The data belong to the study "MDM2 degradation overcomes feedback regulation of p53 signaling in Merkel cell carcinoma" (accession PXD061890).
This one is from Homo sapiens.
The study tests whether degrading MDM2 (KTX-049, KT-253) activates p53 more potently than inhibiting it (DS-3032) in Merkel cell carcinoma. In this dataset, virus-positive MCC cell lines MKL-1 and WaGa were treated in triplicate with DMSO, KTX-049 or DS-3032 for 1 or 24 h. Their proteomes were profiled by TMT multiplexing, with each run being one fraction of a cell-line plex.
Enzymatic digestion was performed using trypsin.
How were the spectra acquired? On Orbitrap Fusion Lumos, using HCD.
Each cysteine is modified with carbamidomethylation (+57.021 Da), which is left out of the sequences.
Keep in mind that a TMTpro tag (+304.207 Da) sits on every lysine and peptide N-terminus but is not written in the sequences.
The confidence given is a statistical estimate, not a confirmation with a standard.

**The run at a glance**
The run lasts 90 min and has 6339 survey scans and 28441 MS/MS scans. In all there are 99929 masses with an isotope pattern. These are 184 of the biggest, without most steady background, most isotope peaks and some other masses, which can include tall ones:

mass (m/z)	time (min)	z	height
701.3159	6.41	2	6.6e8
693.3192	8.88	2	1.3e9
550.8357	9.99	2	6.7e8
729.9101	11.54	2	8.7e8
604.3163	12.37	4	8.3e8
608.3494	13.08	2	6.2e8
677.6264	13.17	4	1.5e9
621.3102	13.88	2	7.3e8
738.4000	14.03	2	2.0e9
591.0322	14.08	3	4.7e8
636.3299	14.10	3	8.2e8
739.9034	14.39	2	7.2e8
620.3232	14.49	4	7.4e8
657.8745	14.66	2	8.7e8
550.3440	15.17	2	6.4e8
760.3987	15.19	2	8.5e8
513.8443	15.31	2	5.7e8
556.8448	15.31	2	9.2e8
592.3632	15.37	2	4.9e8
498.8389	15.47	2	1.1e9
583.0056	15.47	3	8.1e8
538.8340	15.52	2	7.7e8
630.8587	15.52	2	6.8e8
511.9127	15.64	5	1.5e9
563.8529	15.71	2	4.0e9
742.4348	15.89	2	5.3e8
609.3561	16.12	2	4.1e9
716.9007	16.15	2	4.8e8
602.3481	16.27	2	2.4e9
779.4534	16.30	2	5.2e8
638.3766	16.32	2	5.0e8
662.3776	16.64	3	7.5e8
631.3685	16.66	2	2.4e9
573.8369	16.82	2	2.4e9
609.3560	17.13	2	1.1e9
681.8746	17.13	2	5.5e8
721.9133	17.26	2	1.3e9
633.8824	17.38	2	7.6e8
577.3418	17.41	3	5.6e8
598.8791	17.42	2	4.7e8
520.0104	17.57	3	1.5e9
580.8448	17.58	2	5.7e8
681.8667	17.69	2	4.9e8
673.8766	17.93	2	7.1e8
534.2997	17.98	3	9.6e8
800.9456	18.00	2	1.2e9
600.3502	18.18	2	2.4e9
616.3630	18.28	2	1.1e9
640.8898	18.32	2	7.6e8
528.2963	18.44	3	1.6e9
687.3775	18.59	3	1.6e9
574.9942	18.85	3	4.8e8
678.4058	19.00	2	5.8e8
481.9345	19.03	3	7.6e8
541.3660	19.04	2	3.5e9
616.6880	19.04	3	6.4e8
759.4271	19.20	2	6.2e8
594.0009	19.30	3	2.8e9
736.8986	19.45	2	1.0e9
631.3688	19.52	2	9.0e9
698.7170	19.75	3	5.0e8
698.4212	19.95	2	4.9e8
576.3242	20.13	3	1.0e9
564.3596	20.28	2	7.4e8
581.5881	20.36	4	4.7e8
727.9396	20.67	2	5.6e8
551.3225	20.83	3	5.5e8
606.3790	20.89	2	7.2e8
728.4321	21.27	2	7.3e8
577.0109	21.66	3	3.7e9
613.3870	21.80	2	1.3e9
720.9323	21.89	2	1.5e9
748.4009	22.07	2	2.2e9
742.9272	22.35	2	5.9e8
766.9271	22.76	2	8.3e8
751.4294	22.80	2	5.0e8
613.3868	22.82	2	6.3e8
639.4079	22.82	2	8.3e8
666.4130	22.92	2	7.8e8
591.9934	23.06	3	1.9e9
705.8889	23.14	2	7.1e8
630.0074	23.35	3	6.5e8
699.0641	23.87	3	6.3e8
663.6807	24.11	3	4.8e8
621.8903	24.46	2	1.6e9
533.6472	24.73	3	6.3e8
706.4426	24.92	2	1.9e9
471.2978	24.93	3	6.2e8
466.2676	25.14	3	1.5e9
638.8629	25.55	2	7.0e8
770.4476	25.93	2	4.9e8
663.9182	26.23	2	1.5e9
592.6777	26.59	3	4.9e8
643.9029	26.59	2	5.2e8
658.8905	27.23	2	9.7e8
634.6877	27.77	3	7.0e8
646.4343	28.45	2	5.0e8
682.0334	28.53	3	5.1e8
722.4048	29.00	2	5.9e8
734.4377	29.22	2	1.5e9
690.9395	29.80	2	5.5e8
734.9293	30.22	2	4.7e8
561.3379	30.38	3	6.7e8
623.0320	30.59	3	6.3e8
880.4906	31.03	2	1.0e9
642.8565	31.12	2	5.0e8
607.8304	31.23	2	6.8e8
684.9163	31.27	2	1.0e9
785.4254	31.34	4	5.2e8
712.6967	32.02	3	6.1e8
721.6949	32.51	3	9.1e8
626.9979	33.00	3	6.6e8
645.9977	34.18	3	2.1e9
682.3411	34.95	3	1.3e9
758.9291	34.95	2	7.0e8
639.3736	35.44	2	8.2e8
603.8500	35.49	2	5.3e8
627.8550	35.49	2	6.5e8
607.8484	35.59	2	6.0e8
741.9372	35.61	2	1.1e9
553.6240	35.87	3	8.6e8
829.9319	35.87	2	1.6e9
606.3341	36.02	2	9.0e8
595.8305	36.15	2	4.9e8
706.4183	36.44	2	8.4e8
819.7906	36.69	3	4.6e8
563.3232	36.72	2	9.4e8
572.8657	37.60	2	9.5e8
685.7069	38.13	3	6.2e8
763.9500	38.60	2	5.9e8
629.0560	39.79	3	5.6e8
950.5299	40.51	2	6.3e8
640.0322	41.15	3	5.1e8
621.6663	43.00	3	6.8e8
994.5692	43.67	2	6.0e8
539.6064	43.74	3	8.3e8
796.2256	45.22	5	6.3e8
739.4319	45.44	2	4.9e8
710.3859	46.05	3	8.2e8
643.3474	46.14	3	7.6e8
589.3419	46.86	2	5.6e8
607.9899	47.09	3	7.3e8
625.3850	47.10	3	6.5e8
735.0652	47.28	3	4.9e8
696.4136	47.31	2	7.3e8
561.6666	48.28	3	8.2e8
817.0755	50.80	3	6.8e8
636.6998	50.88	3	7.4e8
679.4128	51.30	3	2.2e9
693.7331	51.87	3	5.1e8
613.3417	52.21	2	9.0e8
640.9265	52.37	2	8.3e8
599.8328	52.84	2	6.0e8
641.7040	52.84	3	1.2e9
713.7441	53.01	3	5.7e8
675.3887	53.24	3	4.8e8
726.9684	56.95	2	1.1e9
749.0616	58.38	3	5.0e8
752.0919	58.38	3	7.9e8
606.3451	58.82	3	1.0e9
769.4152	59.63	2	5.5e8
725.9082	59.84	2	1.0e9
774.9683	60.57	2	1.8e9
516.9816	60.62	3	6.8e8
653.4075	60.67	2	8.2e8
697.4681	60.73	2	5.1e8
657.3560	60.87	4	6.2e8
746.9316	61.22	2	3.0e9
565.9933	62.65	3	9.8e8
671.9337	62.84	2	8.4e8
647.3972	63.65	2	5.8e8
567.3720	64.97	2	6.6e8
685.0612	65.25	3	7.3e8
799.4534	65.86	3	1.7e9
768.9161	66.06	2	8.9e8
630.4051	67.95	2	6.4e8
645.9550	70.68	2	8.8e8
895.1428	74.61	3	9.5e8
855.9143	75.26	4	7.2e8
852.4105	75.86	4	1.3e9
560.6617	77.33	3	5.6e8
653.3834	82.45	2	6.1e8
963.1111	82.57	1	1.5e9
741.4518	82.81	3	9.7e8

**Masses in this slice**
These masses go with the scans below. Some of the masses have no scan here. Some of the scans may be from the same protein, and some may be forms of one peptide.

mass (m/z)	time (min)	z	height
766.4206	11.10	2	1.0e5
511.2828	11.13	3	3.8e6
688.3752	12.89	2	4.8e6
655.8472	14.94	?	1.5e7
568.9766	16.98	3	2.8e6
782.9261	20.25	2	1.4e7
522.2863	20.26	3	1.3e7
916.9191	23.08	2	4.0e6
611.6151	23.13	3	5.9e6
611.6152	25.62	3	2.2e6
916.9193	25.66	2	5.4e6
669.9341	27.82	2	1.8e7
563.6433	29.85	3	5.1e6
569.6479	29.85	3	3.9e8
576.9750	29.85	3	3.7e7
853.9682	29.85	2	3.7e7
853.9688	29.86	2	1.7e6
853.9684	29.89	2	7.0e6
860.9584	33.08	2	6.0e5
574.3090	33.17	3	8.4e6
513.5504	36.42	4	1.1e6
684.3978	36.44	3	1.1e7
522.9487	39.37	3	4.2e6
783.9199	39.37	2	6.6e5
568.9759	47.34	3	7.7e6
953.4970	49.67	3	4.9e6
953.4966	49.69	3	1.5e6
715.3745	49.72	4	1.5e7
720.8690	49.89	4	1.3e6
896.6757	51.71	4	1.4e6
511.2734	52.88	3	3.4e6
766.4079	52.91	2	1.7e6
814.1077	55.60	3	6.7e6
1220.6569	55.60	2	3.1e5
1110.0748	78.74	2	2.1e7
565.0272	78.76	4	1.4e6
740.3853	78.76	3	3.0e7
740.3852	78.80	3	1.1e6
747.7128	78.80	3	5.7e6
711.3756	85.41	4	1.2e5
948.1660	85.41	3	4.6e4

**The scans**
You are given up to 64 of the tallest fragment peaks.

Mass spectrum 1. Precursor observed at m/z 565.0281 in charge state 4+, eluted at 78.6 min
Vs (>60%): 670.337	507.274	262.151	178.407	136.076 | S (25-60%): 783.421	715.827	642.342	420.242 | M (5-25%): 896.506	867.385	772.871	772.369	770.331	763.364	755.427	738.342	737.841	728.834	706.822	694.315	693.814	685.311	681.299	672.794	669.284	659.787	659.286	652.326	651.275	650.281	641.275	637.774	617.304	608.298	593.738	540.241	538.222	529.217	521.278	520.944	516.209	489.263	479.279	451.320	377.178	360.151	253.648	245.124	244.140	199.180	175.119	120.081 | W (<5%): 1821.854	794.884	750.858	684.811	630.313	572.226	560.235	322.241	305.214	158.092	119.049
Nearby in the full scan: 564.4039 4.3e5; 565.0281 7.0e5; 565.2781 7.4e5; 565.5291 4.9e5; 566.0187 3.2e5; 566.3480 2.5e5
Match: DSYLILETLPTEYDSR with a calcium ion in place of two protons (+37.947 Da) (unlocalised)
ID confidence: 90%
Peak assignments: immonium Y = 136.076; y1-NH3 = 158.092; y1 = 175.119; y2-H2O = 244.140; y2-NH3 = 245.124; y2 = 262.151; tag ion = 305.214; y3-NH3 = 360.151; y3 = 377.178; b1 = 420.242; a2 = 479.279; b2-H2O = 489.263; b2 = 507.274; y4 = 540.241; a3 = 642.342; y5-H2O = 651.275; b3-H2O = 652.326; y5 = 669.284; b3 = 670.337; y11 2+ = 681.299; y12-H2O 2+ = 728.834; y12 2+ = 737.841; y12 2+ isotope = 738.342; a4 = 755.427; y6 = 770.331; b4 = 783.421; y7 = 867.385; b5 = 896.506

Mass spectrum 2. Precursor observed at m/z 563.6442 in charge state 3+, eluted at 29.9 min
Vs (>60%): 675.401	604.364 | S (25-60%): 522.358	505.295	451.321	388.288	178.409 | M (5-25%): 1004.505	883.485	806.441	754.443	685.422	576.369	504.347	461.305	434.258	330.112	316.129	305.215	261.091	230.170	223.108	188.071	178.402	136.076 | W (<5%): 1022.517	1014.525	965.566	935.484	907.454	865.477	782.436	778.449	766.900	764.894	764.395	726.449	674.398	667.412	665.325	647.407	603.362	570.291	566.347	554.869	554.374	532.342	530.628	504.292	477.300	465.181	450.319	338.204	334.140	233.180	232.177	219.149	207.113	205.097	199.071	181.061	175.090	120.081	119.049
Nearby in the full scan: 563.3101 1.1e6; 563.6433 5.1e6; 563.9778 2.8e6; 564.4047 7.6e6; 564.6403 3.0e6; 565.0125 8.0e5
Match: EAVAMES[-18.0106]YAK
ID confidence: 85%
Could also be: none of these (15%)
Peak assignments: immonium Y = 136.076; internal ES[-18.0106]-H2O = 181.061; internal ES[-18.0106] = 199.071; internal ME = 261.091; tag ion = 305.215; internal MES[-18.0106] = 330.112; b1 = 434.258; y1 = 451.321; a2 = 477.300; y2-H2O = 504.347; b2 = 505.295; y2 = 522.358; a3 = 576.369; b3 = 604.364; a4 = 647.407; y3-H2O = 667.412; b4 = 675.401; y3 = 685.422; y4 = 754.443; a5 = 778.449; b5 = 806.441; y5-H2O = 865.477; y5 = 883.485; b6 = 935.484; b7 = 1004.505; y6 = 1014.525

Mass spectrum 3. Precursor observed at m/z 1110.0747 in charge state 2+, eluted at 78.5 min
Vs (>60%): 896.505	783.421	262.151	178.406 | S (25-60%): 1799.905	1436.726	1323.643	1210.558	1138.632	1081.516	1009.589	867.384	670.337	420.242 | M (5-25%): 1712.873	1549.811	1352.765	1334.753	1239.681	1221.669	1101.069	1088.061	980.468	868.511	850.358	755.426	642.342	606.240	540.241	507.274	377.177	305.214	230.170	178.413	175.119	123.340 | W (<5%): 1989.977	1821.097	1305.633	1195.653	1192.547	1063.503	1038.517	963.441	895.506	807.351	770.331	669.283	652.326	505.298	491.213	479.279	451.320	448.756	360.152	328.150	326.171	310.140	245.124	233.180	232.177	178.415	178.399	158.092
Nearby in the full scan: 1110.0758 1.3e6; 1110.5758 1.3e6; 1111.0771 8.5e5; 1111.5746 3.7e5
Against scan 1, the neutral mass is about 37.95 Da lighter. The peaks in common include scan 1's b5, y1, y2, y3, y4, y5, y6 and y7.
Match: DSYLILETLPTEYDSR
ID confidence: 99%
Peak assignments: y1-NH3 = 158.092; y1 = 175.119; y2-NH3 = 245.124; y2 = 262.151; tag ion = 305.214; internal PTE-H2O = 310.140; internal PTE = 328.150; y3-NH3 = 360.152; y3 = 377.177; b1 = 420.242; a2 = 479.279; internal PTEY = 491.213; b2 = 507.274; y4 = 540.241; internal PTEYD = 606.240; a3 = 642.342; b3-H2O = 652.326; y5 = 669.283; b3 = 670.337; a4 = 755.426; y6 = 770.331; b4 = 783.421; y7-NH3 = 850.358; y7 = 867.384; a5 = 868.511; b5 = 896.505; y8-NH3 = 963.441; y8 = 980.468; b6 = 1009.589; y9-H2O = 1063.503; y9 = 1081.516; prec-H2O 2+ = 1101.069; b7 = 1138.632; y10-H2O = 1192.547; y10 = 1210.558; b8-H2O = 1221.669; b8 = 1239.681; y11-H2O = 1305.633; y11 = 1323.643; b9-H2O = 1334.753; b9 = 1352.765; y12 = 1436.726; y13 = 1549.811; y14 = 1712.873; y15 = 1799.905

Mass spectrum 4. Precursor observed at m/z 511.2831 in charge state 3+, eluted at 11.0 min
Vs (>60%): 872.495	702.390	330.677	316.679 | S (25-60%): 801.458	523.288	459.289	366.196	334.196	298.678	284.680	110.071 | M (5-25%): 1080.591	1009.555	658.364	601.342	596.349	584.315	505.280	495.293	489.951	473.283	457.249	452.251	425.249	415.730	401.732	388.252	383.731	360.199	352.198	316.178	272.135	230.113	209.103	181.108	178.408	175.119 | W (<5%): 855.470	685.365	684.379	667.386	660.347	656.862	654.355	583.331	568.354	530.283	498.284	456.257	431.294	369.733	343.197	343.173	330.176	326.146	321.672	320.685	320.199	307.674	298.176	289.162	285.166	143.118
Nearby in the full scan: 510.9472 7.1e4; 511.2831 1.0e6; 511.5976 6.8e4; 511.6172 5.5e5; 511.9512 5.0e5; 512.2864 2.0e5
Match: M[+15.9949]AHAVTQLANR
ID confidence: 99%
Peak assignments: immonium H = 110.071; y1 = 175.119; internal AH-CO = 181.108; internal AH = 209.103; internal TQ = 230.113; y2-NH3 = 272.135; y2 = 289.162; b3-H2O 2+ = 321.672; b3 2+ = 330.677; y3-NH3 = 343.173; internal TQL = 343.197; y3 = 360.199; b4 2+ = 366.196; b5 2+ = 415.730; b1 = 452.251; y4-NH3 = 456.257; b6-H2O 2+ = 457.249; b2-CH4SO = 459.289; y4 = 473.283; prec-CH4SO 3+ = 489.951; a2 = 495.293; y9 2+ = 505.280; b2 = 523.288; b7 2+ = 530.283; y5-NH3 = 584.315; b3-CH4SO = 596.349; y5 = 601.342; b3 = 660.347; b4-CH4SO = 667.386; y6-H2O = 684.379; y6-NH3 = 685.365; y6 = 702.390; y7 = 801.458; y8-NH3 = 855.470; y8 = 872.495; y9 = 1009.555; y10 = 1080.591

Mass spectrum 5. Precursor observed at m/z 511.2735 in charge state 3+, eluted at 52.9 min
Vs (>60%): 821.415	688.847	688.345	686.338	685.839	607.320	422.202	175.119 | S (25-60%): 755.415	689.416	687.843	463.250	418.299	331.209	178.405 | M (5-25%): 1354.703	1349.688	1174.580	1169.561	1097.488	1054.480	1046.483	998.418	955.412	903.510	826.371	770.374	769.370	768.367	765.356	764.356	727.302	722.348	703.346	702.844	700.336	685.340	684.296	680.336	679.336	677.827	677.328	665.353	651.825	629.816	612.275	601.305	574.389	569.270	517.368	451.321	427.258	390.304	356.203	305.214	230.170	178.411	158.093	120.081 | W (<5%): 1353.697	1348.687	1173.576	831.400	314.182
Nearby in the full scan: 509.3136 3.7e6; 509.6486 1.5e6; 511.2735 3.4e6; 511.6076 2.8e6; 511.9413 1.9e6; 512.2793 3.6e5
Match: LVGDVDFEGVR plus a sodium ion in place of a proton (+21.982 Da), site not determined
ID confidence: 90%
Peak assignments: immonium F = 120.081; y1-NH3 = 158.093; y1 = 175.119; tag ion = 305.214; y3-NH3 = 314.182; y3 = 331.209; a1 = 390.304; b1 = 418.299; y7 2+ = 422.202; b2 = 517.368; b3 = 574.389; y5 = 607.320; b4 = 689.416; y6-NH3 = 727.302; y7-NH3 = 826.371; y9-NH3 = 998.418; y10-NH3 = 1097.488

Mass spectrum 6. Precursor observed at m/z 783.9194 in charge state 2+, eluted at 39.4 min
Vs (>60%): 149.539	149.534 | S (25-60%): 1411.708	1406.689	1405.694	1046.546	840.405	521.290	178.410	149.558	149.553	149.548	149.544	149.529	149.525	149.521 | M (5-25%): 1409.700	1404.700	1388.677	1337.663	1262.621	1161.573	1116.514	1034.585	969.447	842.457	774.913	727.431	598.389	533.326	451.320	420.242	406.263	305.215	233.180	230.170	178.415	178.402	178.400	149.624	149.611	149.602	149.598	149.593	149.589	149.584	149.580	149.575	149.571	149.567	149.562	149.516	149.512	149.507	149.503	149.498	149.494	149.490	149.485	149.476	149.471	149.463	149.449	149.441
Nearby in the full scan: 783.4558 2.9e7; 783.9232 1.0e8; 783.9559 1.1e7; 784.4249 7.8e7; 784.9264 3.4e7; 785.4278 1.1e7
Match: TDGFDEFK
ID confidence: 99%
Peak assignments: tag ion = 305.215; b1 = 406.263; y1 = 451.320; b2 = 521.290; y2 = 598.389; y3 = 727.431; prec-H2O 2+ = 774.913; b5 = 840.405; y4 = 842.457; b6 = 969.447; y6 = 1046.546; b7 = 1116.514; y7 = 1161.573

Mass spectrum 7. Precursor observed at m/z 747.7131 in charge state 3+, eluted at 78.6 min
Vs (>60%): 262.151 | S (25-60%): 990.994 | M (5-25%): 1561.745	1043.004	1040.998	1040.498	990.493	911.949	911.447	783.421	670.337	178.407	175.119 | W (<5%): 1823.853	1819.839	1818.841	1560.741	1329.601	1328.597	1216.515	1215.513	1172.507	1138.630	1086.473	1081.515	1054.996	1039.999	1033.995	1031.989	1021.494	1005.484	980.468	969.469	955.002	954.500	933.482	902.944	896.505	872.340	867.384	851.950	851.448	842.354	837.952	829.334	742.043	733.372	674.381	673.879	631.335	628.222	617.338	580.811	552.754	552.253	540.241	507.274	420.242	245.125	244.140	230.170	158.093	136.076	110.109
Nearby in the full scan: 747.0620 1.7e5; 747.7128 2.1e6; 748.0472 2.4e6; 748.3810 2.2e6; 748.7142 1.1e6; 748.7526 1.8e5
Relative to scan 3, this peptide measures about 21.98 Da heavier. Recurring here: scan 3's b4, b5, y1, y2, y4, y7, y8 and y9.
Match: DSYLILETLPTEYDSR with a sodium ion in place of a proton (+21.982 Da) (unlocalised)
ID confidence: 90%
Peak assignments: immonium Y = 136.076; y1-NH3 = 158.093; y1 = 175.119; y2-H2O = 244.140; y2-NH3 = 245.125; y2 = 262.151; b1 = 420.242; b2 = 507.274; y4 = 540.241; b3 = 670.337; prec-NH3 3+ = 742.043; b4 = 783.421; y7 = 867.384; b5 = 896.505; y15 2+ = 911.447; y15 2+ isotope = 911.949; y8 = 980.468; y9 = 1081.515; y10-NH3 = 1215.513; y10-NH3 isotope = 1216.515; y11-NH3 = 1328.597; y11-NH3 isotope = 1329.601

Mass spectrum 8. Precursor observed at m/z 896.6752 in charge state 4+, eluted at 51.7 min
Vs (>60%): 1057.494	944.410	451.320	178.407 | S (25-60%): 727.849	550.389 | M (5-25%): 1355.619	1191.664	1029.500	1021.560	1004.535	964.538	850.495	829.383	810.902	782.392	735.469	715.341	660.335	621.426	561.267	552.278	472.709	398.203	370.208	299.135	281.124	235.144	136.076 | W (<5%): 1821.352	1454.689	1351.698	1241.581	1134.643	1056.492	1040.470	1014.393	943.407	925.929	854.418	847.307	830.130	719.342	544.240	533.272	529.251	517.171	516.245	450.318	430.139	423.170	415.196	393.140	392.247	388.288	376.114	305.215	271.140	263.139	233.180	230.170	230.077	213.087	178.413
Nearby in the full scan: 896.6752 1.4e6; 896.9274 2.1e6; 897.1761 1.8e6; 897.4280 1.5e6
Match: SCYNDLPSNVYVCSGPDCGLGNDNAVK
ID confidence: 99%
Peak assignments: immonium Y = 136.076; internal PD = 213.087; internal ND = 230.077; internal VY-CO = 235.144; internal VY = 263.139; internal PSN-H2O = 281.124; internal PSN = 299.135; tag ion = 305.215; b1 = 392.247; internal YND = 393.140; internal PSNV = 398.203; internal YVC = 423.170; internal GPDC = 430.139; y1 = 451.320; y2 = 550.389; b2 = 552.278; internal PSNVY = 561.267; y3 = 621.426; internal PSNVYV = 660.335; b3 = 715.341; y4 = 735.469; y12 2+ = 782.392; y13 2+ = 810.902; b4 = 829.383; y5 = 850.495; y14 2+ = 854.418; y15-NH3 2+ = 925.929; b5 = 944.410; y6 = 964.538; y7-NH3 = 1004.535; y7 = 1021.560; a6 = 1029.500; b6-NH3 = 1040.470; y17-H2O 2+ = 1056.492; b6 = 1057.494; y8 = 1134.643; y9 = 1191.664; b8 = 1241.581; y10 = 1351.698; b9 = 1355.619; b10 = 1454.689

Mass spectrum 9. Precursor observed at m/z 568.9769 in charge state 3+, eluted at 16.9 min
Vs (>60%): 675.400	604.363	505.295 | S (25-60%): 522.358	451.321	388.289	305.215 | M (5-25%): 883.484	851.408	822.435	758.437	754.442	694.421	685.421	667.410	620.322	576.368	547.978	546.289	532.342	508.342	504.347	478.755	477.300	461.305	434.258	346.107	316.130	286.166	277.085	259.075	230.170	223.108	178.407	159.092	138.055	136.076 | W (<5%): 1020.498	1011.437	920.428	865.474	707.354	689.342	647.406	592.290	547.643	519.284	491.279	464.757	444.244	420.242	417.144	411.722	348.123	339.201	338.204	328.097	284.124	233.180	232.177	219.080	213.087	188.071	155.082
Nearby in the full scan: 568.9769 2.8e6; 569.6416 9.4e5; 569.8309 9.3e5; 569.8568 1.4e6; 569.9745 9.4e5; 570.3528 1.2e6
Relative to scan 2, this peptide measures about 16.00 Da heavier. The peaks in common include that scan's b2, b3, b4, y1, y2, y3, y4 and y5. Shifted by that mass: that scan's b5 to 822.435, b7 to 1020.498.
Match: EAVAM[+15.9949]ES[-18.0106]YAK
ID confidence: 85%
Could also be: none of these (15%)
Peak assignments: immonium Y = 136.076; internal AM[+15.9949] = 219.080; internal M[+15.9949]E-H2O = 259.075; internal M[+15.9949]E = 277.085; tag ion = 305.215; internal M[+15.9949]ES[-18.0106]-H2O = 328.097; internal M[+15.9949]ES[-18.0106] = 346.107; internal AM[+15.9949]E = 348.123; internal AM[+15.9949]ES[-18.0106] = 417.144; b1 = 434.258; y1 = 451.321; a2 = 477.300; y2-H2O = 504.347; b2 = 505.295; y2 = 522.358; prec-CH4SO 3+ = 547.643; a3 = 576.368; b3 = 604.363; a4 = 647.406; y3-H2O = 667.410; b4 = 675.400; y3 = 685.421; y4 = 754.442; b5-CH4SO = 758.437; b5 = 822.435; y5-H2O = 865.474; y5 = 883.484; b7 = 1020.498

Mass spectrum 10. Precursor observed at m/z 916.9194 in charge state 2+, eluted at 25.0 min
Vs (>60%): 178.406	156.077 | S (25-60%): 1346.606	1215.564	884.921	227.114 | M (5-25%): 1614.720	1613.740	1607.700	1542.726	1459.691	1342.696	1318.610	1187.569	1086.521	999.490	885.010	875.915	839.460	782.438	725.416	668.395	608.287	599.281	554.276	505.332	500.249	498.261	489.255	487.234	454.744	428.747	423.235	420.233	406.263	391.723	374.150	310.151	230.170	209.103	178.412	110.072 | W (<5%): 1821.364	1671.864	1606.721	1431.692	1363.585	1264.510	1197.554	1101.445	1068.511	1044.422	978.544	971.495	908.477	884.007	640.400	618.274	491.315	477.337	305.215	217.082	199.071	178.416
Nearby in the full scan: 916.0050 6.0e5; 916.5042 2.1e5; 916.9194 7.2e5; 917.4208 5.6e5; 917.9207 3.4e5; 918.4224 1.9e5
Match: TVYGGGCSEMLM[+15.9949]AH
ID confidence: 99%
Peak assignments: immonium H = 110.072; y1 = 156.077; internal SE-H2O = 199.071; y2-H2O = 209.103; internal SE = 217.082; y2 = 227.114; tag ion = 305.215; y3-CH4SO = 310.151; y3 = 374.150; b1 = 406.263; y4-CH4SO = 423.235; a2 = 477.337; y4 = 487.234; b2 = 505.332; y5-CH4SO = 554.276; y5 = 618.274; a3 = 640.400; b3 = 668.395; b4 = 725.416; b5 = 782.438; b6 = 839.460; prec-CH4SO 2+ = 884.921; a7 = 971.495; b7 = 999.490; y10-CH4SO = 1044.422; b8-H2O = 1068.511; b8 = 1086.521; y11-CH4SO = 1101.445; a9 = 1187.569; b9-H2O = 1197.554; b9 = 1215.564; y12-CH4SO = 1264.510; a10 = 1318.610; b10 = 1346.606; y13-CH4SO = 1363.585; a11 = 1431.692; b11 = 1459.691; b12-CH4SO = 1542.726; b12 = 1606.721

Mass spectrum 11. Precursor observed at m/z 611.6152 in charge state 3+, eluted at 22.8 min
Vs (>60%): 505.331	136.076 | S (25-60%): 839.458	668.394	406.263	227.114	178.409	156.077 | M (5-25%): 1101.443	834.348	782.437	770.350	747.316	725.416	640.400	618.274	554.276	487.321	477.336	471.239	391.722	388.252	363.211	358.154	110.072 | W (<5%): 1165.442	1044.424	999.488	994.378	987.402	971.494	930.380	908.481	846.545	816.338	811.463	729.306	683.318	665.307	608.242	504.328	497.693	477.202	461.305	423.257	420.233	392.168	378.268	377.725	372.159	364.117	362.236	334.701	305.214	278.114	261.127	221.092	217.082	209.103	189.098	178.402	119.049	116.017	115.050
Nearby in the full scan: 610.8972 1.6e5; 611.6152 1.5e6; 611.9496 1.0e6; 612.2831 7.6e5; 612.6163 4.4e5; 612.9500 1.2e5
Same neutral mass as scan 10, in a different charge state, but 2 min earlier. A modification may sit on another residue here, which would move the fragments between the two sites. The peaks in common include that scan's b3, b4, b5, b6, b7, y1, y2 and y5.
Match: TVYGGGCSEM[+15.9949]LMAH
ID confidence: 99%
Peak assignments: immonium H = 110.072; internal GG = 115.050; immonium Y = 136.076; y1 = 156.077; y2-H2O = 209.103; internal SE = 217.082; internal YG = 221.092; y2 = 227.114; internal M[+15.9949]L = 261.127; internal YGG = 278.114; tag ion = 305.214; y3 = 358.154; internal SEM[+15.9949] = 364.117; a1 = 378.268; internal M[+15.9949]LM = 392.168; b1 = 406.263; y4 = 471.239; internal SEM[+15.9949]L = 477.202; a2 = 477.336; b2-H2O = 487.321; y8 2+ = 497.693; b2 = 505.331; y5-CH4SO = 554.276; y5 = 618.274; a3 = 640.400; b3 = 668.394; y6-CH4SO = 683.318; b4 = 725.416; y6-H2O = 729.306; y6 = 747.316; y7-CH4SO = 770.350; b5 = 782.437; a6 = 811.463; y7-H2O = 816.338; y7 = 834.348; b6 = 839.458; y8-CH4SO = 930.380; a7 = 971.494; y9-CH4SO = 987.402; y8 = 994.378; b7 = 999.488; y10-CH4SO = 1044.424; y11-CH4SO = 1101.443; y11 = 1165.442

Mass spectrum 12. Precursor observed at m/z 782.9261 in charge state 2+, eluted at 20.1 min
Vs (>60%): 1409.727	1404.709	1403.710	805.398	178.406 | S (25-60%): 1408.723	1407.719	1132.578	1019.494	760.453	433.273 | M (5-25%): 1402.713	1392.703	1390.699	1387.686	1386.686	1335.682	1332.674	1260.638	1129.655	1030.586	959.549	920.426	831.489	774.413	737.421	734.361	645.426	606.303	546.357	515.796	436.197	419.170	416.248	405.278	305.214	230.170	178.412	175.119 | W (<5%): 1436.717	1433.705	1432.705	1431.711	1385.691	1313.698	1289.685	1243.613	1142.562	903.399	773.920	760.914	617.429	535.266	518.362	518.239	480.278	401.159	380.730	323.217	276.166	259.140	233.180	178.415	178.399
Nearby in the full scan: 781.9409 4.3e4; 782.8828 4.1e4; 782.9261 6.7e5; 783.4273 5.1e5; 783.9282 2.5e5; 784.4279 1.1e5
Match: QIVDAQAVCTR
ID confidence: 99%
Peak assignments: y1 = 175.119; y2-NH3 = 259.140; y2 = 276.166; tag ion = 305.214; a1 = 405.278; y3-NH3 = 419.170; b1 = 433.273; y3 = 436.197; y4-NH3 = 518.239; a2 = 518.362; y4 = 535.266; b2 = 546.357; y5 = 606.303; a3 = 617.429; b3 = 645.426; y6 = 734.361; b4 = 760.453; prec-H2O 2+ = 773.920; prec-NH3 2+ = 774.413; y7 = 805.398; b5 = 831.489; y8-NH3 = 903.399; y8 = 920.426; b6 = 959.549; y9 = 1019.494; b7 = 1030.586; b8 = 1129.655; y10 = 1132.578; b9 = 1289.685

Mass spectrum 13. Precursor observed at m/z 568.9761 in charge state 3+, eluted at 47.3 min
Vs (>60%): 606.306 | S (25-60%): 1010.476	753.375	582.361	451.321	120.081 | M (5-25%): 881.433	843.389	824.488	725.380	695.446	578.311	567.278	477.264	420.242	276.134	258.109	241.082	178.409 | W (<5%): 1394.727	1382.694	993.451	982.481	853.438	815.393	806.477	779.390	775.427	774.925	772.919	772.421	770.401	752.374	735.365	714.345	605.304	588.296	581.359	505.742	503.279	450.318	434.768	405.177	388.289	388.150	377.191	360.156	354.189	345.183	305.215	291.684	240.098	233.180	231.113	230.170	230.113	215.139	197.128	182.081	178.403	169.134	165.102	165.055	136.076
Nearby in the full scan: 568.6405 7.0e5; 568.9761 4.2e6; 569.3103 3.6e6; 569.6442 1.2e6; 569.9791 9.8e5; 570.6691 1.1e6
Match: DGEFQELMK
ID confidence: 99%
Peak assignments: immonium F = 120.081; internal QE-CO = 230.113; internal QE-H2O = 240.098; internal QE = 258.109; internal FQ = 276.134; y2 2+ = 291.684; tag ion = 305.215; internal EFQ = 405.177; b1 = 420.242; y1 = 451.321; b2 = 477.264; a3 = 578.311; y2 = 582.361; b3-H2O = 588.296; b3 = 606.306; y3 = 695.446; a4 = 725.380; b4-H2O = 735.365; b4 = 753.375; y4-H2O = 806.477; y4 = 824.488; a5 = 853.438; b5 = 881.433; a6 = 982.481; b6-NH3 = 993.451; b6 = 1010.476

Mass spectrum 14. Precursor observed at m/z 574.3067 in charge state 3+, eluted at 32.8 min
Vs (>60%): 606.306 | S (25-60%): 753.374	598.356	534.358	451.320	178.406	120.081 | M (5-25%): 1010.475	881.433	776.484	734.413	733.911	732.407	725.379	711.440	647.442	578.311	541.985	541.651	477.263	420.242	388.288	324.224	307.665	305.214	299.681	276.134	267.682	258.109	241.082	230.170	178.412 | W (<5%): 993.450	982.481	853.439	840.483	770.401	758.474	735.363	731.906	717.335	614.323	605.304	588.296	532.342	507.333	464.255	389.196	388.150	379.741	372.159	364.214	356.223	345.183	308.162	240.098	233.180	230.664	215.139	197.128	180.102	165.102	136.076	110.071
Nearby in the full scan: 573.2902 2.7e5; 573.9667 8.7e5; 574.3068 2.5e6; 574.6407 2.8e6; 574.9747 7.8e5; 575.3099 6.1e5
Relative to scan 13, this peptide measures about 15.99 Da heavier. Recurring here: scan 13's b1, b2, b3, b4, b5, b6 and y1. Shifted by that mass, divided by the ion's charge: that scan's y2 to 598.356, y2 2+ to 299.681, y3 to 711.440, y4 to 840.483.
Match: DGEFQELM[+15.9949]K
ID confidence: 99%
Peak assignments: immonium F = 120.081; internal QE-H2O = 240.098; internal QE = 258.109; y2-CH4SO 2+ = 267.682; internal FQ = 276.134; y2 2+ = 299.681; tag ion = 305.214; y3-CH4SO 2+ = 324.224; y3 2+ = 356.223; b1 = 420.242; y1 = 451.320; b2 = 477.263; y2-CH4SO = 534.358; a3 = 578.311; b3-H2O = 588.296; y2 = 598.356; b3 = 606.306; y7-NH3 2+ = 614.323; y3-CH4SO = 647.442; y3 = 711.440; a4 = 725.379; b4-H2O = 735.363; b4 = 753.374; y4-CH4SO = 776.484; y4 = 840.483; a5 = 853.439; b5 = 881.433; a6 = 982.481; b6-NH3 = 993.450; b6 = 1010.475

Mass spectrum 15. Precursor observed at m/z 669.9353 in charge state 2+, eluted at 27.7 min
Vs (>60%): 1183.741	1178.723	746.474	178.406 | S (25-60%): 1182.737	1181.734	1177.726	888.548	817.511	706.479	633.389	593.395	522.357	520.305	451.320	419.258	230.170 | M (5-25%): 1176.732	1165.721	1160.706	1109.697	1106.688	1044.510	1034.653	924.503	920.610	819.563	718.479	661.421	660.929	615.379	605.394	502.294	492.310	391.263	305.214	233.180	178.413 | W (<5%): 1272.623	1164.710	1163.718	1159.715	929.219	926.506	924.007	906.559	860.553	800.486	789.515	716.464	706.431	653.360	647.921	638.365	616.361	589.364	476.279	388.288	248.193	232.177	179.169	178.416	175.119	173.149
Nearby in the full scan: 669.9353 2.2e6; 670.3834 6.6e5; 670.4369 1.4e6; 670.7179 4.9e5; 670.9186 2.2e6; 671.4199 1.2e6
Match: NTIIAAK
ID confidence: 85%
Could also be: NTLLAAK (10%)
Peak assignments (first sequence): tag ion = 305.214; a1 = 391.263; b1 = 419.258; y1 = 451.320; a2 = 492.310; b2-H2O = 502.294; b2 = 520.305; y2 = 522.357; y3 = 593.395; a3 = 605.394; b3-H2O = 615.379; b3-NH3 = 616.361; b3 = 633.389; prec-H2O 2+ = 660.929; prec-NH3 2+ = 661.421; y4 = 706.479; a4 = 718.479; b4 = 746.474; a5 = 789.515; b5-NH3 = 800.486; b5 = 817.511; y5 = 819.563; a6 = 860.553; b6 = 888.548; y6 = 920.610

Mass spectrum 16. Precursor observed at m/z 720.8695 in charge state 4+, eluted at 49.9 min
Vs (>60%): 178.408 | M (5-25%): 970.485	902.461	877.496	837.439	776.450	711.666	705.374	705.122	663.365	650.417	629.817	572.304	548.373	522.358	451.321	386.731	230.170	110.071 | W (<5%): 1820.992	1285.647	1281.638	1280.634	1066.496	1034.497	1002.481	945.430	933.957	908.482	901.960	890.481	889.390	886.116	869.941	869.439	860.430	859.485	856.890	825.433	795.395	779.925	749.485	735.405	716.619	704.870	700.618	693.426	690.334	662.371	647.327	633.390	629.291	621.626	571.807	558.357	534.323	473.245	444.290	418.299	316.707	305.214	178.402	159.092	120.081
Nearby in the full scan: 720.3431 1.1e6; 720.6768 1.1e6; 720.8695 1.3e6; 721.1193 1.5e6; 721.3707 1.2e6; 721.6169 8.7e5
Match: GATELTHEDYM[+15.9949]EGILEVQAK + a sodium ion in place of a proton (+21.982 Da) (site open)
ID confidence: 90%
Peak assignments: immonium H = 110.071; tag ion = 305.214; y1 = 451.321; y2 = 522.358; b3 = 534.323; b8 2+ = 572.304; b9 2+ = 629.817; y3-NH3 = 633.390; y3 = 650.417; b4 = 663.365; prec-CH4SO 4+ = 704.870; prec-CH4SO 4+ isotope = 705.122; prec-CH4SO 4+ 2nd isotope = 705.374; prec-NH3 4+ = 716.619; y4 = 749.485; b5 = 776.450; y12-CH4SO 2+ = 837.439; b6-H2O = 859.485; y12-H2O 2+ = 860.430; y12 2+ = 869.439; y12 2+ isotope = 869.941; b6 = 877.496; y13-CH4SO 2+ = 901.960; y13-CH4SO 2+ isotope = 902.461; y13 2+ = 933.957; b14 2+ = 945.430; y14-CH4SO 2+ = 970.485; y14 2+ = 1002.481; b16 2+ = 1066.496

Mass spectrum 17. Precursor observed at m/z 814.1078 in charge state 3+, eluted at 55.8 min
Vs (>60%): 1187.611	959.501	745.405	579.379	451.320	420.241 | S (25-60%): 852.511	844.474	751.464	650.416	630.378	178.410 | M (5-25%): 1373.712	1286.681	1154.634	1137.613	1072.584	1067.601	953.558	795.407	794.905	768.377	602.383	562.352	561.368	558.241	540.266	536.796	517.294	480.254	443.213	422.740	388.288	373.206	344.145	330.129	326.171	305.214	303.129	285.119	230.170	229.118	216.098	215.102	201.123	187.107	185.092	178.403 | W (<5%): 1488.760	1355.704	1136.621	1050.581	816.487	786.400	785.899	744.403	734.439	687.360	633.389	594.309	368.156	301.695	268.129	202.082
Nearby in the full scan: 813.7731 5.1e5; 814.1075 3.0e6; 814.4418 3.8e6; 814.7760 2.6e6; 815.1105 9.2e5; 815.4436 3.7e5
Match: DPIDVDLDVSNTTTAQK
ID confidence: 99%
Peak assignments: internal VS = 187.107; internal ID-CO = 201.123; internal SN = 202.082; internal DV = 215.102; internal NT = 216.098; internal ID = 229.118; internal SNT-H2O = 285.119; internal SNT = 303.129; tag ion = 305.214; internal PID = 326.171; internal DVD = 330.129; internal DLD = 344.145; b1 = 420.241; internal IDVD = 443.213; y1 = 451.320; b2 = 517.294; internal PIDVD = 540.266; y2-H2O = 561.368; y2-NH3 = 562.352; y2 = 579.379; a3 = 602.383; b3 = 630.378; y3-NH3 = 633.389; y3 = 650.416; y4-NH3 = 734.439; b4 = 745.405; y4 = 751.464; b5 = 844.474; y5 = 852.511; y6 = 953.558; b6 = 959.501; y7-NH3 = 1050.581; y7 = 1067.601; b7 = 1072.584; y8-H2O = 1136.621; y8-NH3 = 1137.613; y8 = 1154.634; b8 = 1187.611; b9 = 1286.681; b10-H2O = 1355.704; b10 = 1373.712

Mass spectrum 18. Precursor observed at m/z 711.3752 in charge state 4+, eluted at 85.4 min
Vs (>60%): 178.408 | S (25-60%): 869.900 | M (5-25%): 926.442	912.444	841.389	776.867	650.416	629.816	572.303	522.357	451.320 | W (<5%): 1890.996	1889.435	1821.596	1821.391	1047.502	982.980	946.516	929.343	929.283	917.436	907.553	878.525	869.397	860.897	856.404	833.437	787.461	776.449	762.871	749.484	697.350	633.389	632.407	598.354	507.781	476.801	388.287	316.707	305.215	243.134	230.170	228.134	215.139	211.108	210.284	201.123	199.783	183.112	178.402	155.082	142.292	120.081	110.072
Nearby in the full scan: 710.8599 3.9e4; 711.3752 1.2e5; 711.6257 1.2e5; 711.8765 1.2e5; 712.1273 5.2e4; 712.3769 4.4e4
Compared with scan 16, this peptide measures about 37.98 Da lighter. The peaks in common include that scan's b5, b8 2+, b9 2+, y1, y2, y3 and y4. Shifted by that mass, divided by the ion's charge: scan 16's b14 2+ to 926.442, b16 2+ to 1047.502.
Match: GATELTHEDYMEGILEVQAK
ID confidence: 99%
Peak assignments: immonium H = 110.072; internal LT = 215.139; internal VQ = 228.134; internal EL = 243.134; tag ion = 305.215; y1 = 451.320; b7 2+ = 507.781; y2 = 522.357; b8 2+ = 572.303; b9 2+ = 629.816; y3-H2O = 632.407; y3-NH3 = 633.389; y3 = 650.416; y4 = 749.484; b5 = 776.449; b11 2+ = 776.867; b12 2+ = 841.389; b13-H2O 2+ = 860.897; b13 2+ = 869.900; y5 = 878.525; b14-H2O 2+ = 917.436; b14 2+ = 926.442; b15 2+ = 982.980; b16 2+ = 1047.502

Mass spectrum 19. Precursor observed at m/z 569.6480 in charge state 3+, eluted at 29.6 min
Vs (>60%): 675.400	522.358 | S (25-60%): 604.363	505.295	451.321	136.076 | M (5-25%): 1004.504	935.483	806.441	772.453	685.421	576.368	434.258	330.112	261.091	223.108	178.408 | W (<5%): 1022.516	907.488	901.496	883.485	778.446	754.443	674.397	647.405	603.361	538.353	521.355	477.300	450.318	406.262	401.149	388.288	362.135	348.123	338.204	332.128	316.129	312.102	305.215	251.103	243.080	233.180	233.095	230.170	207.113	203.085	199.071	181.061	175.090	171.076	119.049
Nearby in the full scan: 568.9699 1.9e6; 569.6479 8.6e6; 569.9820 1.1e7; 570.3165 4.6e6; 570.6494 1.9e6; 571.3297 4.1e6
Against scan 2, this peptide measures about 18.01 Da heavier. Shared peaks include scan 2's b2, b3, b4, b5, b6, y1, y2 and y3. Shifted by that mass: that scan's b7 to 1022.516, y4 to 772.453, y5 to 901.496.
Match: EAVAMESYAK
ID confidence: 99%
Peak assignments: immonium Y = 136.076; internal AM-CO = 175.090; internal AM = 203.085; internal SY-CO = 223.108; internal ME-CO = 233.095; internal ME-H2O = 243.080; internal SY = 251.103; internal ME = 261.091; tag ion = 305.215; internal MES-H2O = 330.112; internal AME = 332.128; internal MES = 348.123; a1 = 406.262; b1 = 434.258; y1 = 451.321; a2 = 477.300; b2 = 505.295; y2 = 522.358; a3 = 576.368; b3 = 604.363; a4 = 647.405; b4 = 675.400; y3 = 685.421; y4-H2O = 754.443; y4 = 772.453; a5 = 778.446; b5 = 806.441; y5-H2O = 883.485; y5 = 901.496; a6 = 907.488; b6 = 935.483; b7-H2O = 1004.504; b7 = 1022.516

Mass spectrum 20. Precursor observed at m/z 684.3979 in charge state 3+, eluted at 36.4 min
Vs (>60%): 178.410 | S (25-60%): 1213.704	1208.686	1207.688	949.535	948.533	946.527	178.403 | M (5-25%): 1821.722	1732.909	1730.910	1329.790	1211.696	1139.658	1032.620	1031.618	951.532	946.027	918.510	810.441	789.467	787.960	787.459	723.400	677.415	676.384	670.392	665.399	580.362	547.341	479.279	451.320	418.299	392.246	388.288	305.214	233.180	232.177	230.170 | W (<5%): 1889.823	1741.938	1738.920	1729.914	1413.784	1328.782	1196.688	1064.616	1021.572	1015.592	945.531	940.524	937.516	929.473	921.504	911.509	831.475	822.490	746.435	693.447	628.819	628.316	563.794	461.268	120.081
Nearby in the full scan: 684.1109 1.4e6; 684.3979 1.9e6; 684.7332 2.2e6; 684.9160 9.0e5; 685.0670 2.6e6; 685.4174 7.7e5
Match: SSPFPTVPTRPEK
ID confidence: 99%
Peak assignments: immonium F = 120.081; tag ion = 305.214; b1 = 392.246; y1 = 451.320; b2-H2O = 461.268; b2 = 479.279; y2 = 580.362; y3 = 677.415; b4 = 723.400; b6 = 921.504; y6 = 1031.618; y6 isotope = 1032.620; y9 = 1328.782

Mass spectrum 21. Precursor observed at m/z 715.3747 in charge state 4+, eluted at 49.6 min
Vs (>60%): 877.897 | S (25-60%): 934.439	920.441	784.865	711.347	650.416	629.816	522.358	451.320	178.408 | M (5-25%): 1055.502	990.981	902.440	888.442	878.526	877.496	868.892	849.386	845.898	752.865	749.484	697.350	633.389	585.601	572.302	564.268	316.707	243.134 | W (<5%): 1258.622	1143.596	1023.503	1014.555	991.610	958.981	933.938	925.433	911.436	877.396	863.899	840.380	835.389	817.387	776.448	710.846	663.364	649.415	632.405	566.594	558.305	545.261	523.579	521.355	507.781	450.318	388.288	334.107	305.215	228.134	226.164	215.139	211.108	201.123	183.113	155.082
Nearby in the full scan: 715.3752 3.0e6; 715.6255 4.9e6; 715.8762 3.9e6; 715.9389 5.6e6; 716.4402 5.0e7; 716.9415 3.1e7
Compared with scan 18, this peptide measures about 16.00 Da heavier. Recurring here: scan 18's b7 2+, b8 2+, b9 2+, y1, y2, y3, y4 and y5. Shifted by that mass, divided by the ion's charge: that scan's b11 2+ to 784.865, b12 2+ to 849.386, b13 2+ to 877.897, b14 2+ to 934.439, b15 2+ to 990.981.
Match: GATELTHEDYM[+15.9949]EGILEVQAK
ID confidence: 99%
Peak assignments: internal LT = 215.139; y1 2+ = 226.164; internal VQ = 228.134; internal EL = 243.134; tag ion = 305.215; internal M[+15.9949]EG = 334.107; y1 = 451.320; b7 2+ = 507.781; y2 = 522.358; b8 2+ = 572.302; b9 2+ = 629.816; y3-H2O = 632.405; y3-NH3 = 633.389; y3 = 650.416; b4 = 663.364; b10 2+ = 711.347; y4 = 749.484; b5 = 776.448; b11 2+ = 784.865; b12-H2O 2+ = 840.380; b12 2+ = 849.386; b13-H2O 2+ = 868.892; b6 = 877.496; b13 2+ = 877.897; y5 = 878.526; b14-H2O 2+ = 925.433; b14 2+ = 934.439; b15 2+ = 990.981; y6 = 991.610; b7 = 1014.555; b16 2+ = 1055.502; b8 = 1143.596; b9 = 1258.622

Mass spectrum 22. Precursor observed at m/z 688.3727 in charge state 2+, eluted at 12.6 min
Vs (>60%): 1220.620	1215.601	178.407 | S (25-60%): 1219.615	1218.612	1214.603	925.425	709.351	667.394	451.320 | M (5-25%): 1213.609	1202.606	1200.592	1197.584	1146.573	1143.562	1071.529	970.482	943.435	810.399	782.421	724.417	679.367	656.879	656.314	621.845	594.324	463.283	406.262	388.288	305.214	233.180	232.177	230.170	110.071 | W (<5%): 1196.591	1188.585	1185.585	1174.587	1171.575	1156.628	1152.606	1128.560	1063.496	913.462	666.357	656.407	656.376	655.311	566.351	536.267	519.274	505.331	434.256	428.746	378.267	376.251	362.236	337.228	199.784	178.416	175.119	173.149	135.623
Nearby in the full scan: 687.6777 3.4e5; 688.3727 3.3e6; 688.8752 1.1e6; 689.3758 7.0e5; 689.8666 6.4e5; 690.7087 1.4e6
Match: TGMDTDK
ID confidence: 99%
Peak assignments: tag ion = 305.214; a1 = 378.267; b1 = 406.262; y1 = 451.320; b2 = 463.283; y2 = 566.351; b3 = 594.324; y3 = 667.394; prec-H2O 2+ = 679.367; b4 = 709.351; y4 = 782.421; b5 = 810.399; y5 = 913.462; b6 = 925.425; y6 = 970.482

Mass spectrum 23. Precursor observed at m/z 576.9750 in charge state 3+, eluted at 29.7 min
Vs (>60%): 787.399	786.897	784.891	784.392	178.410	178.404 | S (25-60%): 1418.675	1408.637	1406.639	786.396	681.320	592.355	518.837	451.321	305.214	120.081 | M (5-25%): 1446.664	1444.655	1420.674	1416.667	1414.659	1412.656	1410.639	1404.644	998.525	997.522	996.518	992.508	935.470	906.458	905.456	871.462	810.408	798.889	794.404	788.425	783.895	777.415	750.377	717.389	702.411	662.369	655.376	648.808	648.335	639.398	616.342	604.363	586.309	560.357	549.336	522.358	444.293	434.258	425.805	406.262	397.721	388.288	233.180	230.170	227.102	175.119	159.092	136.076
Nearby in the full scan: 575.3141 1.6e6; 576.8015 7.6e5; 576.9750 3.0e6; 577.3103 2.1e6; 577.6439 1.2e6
Match: no peptide assigned

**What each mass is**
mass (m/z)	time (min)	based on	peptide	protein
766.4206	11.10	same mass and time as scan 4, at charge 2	M[+15.9949]AHAVTQLANR	CCT2
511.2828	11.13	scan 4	M[+15.9949]AHAVTQLANR	CCT2
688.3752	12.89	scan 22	TGMDTDK	CCT2
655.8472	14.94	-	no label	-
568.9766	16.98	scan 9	EAVAM[+15.9949]ES[-18.0106]YAK	CCT2
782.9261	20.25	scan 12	QIVDAQAVCTR	PML (or a close relative)
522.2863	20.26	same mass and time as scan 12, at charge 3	QIVDAQAVCTR	PML (or a close relative)
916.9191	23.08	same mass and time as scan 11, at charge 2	TVYGGGCSEM[+15.9949]LMAH	CCT2
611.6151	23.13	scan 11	TVYGGGCSEM[+15.9949]LMAH	CCT2
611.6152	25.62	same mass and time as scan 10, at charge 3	TVYGGGCSEMLM[+15.9949]AH	CCT2
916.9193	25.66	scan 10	TVYGGGCSEMLM[+15.9949]AH	CCT2
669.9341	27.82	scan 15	NTIIAAK	MTHFD2 (or a close relative)
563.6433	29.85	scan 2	EAVAMES[-18.0106]YAK	CCT2
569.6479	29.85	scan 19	EAVAMESYAK	CCT2
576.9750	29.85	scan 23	no label	-
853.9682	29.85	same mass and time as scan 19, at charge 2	EAVAMESYAK	CCT2
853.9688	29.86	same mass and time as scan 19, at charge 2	EAVAMESYAK	CCT2
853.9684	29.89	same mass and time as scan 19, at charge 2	EAVAMESYAK	CCT2
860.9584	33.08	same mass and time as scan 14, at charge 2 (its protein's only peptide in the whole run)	DGEFQELM[+15.9949]K	MED4 (rests on one peptide)
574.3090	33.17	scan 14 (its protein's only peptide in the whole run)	DGEFQELM[+15.9949]K	MED4 (rests on one peptide)
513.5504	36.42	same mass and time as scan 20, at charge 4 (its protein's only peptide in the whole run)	SSPFPTVPTRPEK	GATAD1 (rests on one peptide)
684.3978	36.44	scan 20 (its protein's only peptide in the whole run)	SSPFPTVPTRPEK	GATAD1 (rests on one peptide)
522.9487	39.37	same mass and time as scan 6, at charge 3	TDGFDEFK	PML (or a close relative)
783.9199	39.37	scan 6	TDGFDEFK	PML (or a close relative)
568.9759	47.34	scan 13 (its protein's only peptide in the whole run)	DGEFQELMK	MED4 (rests on one peptide)
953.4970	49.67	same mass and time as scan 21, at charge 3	GATELTHEDYM[+15.9949]EGILEVQAK	PSMC3
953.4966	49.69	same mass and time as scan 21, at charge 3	GATELTHEDYM[+15.9949]EGILEVQAK	PSMC3
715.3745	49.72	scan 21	GATELTHEDYM[+15.9949]EGILEVQAK	PSMC3
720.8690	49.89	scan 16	GATELTHEDYM[+15.9949]EGILEVQAK and a sodium ion in place of a proton (+21.982 Da), position not fixed by the fragments	PSMC3
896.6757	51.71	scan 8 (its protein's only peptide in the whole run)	SCYNDLPSNVYVCSGPDCGLGNDNAVK	CHM (rests on one peptide)
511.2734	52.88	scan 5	LVGDVDFEGVR + a sodium ion in place of a proton (+21.982 Da) (site open)	MTHFD2
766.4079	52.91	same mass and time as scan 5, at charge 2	LVGDVDFEGVR plus a sodium ion in place of a proton (+21.982 Da), site not determined	MTHFD2
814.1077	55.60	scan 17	DPIDVDLDVSNTTTAQK	PML
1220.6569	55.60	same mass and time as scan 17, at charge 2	DPIDVDLDVSNTTTAQK	PML
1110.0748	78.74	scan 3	DSYLILETLPTEYDSR	PSMC3
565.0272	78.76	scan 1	DSYLILETLPTEYDSR plus a calcium ion in place of two protons (+37.947 Da), site not determined	PSMC3
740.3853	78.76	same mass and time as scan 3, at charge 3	DSYLILETLPTEYDSR	PSMC3
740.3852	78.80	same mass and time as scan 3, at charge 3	DSYLILETLPTEYDSR	PSMC3
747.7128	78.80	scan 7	DSYLILETLPTEYDSR plus a sodium ion in place of a proton (+21.982 Da), site not determined	PSMC3
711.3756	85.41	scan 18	GATELTHEDYMEGILEVQAK	PSMC3
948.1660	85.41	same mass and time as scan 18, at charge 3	GATELTHEDYMEGILEVQAK	PSMC3

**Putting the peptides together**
- Scans 1, 3, 7, 16, 18 and 21: 2 peptides of 26S proteasome regulatory subunit 6A (PSMC3, P17980). These scans cover residues 156-171 and 411-430 of its 439 residues.
- Scans 2, 4, 9, 10, 11, 19 and 22: 4 peptides of T-complex protein 1 subunit beta (CCT2, P78371). These scans cover residues 242-248, 406-427 and 432-441 of its 535 residues.
- Scans 5 and 15: 2 peptides of Bifunctional methylenetetrahydrofolate dehydrogenase/cyclohydrolase, mitochondrial (MTHFD2, P13995). These scans cover residues 289-299 and 323-329 of its 350 residues. 1 of the peptides could also come from a close relative.
- Scans 6, 12 and 17: 3 peptides of Isoform PML-11 of Protein PML (PML, P29590-11). These scans cover residues 121-131, 373-380 and 412-428 of its 834 residues. 2 of the peptides could also come from a close relative.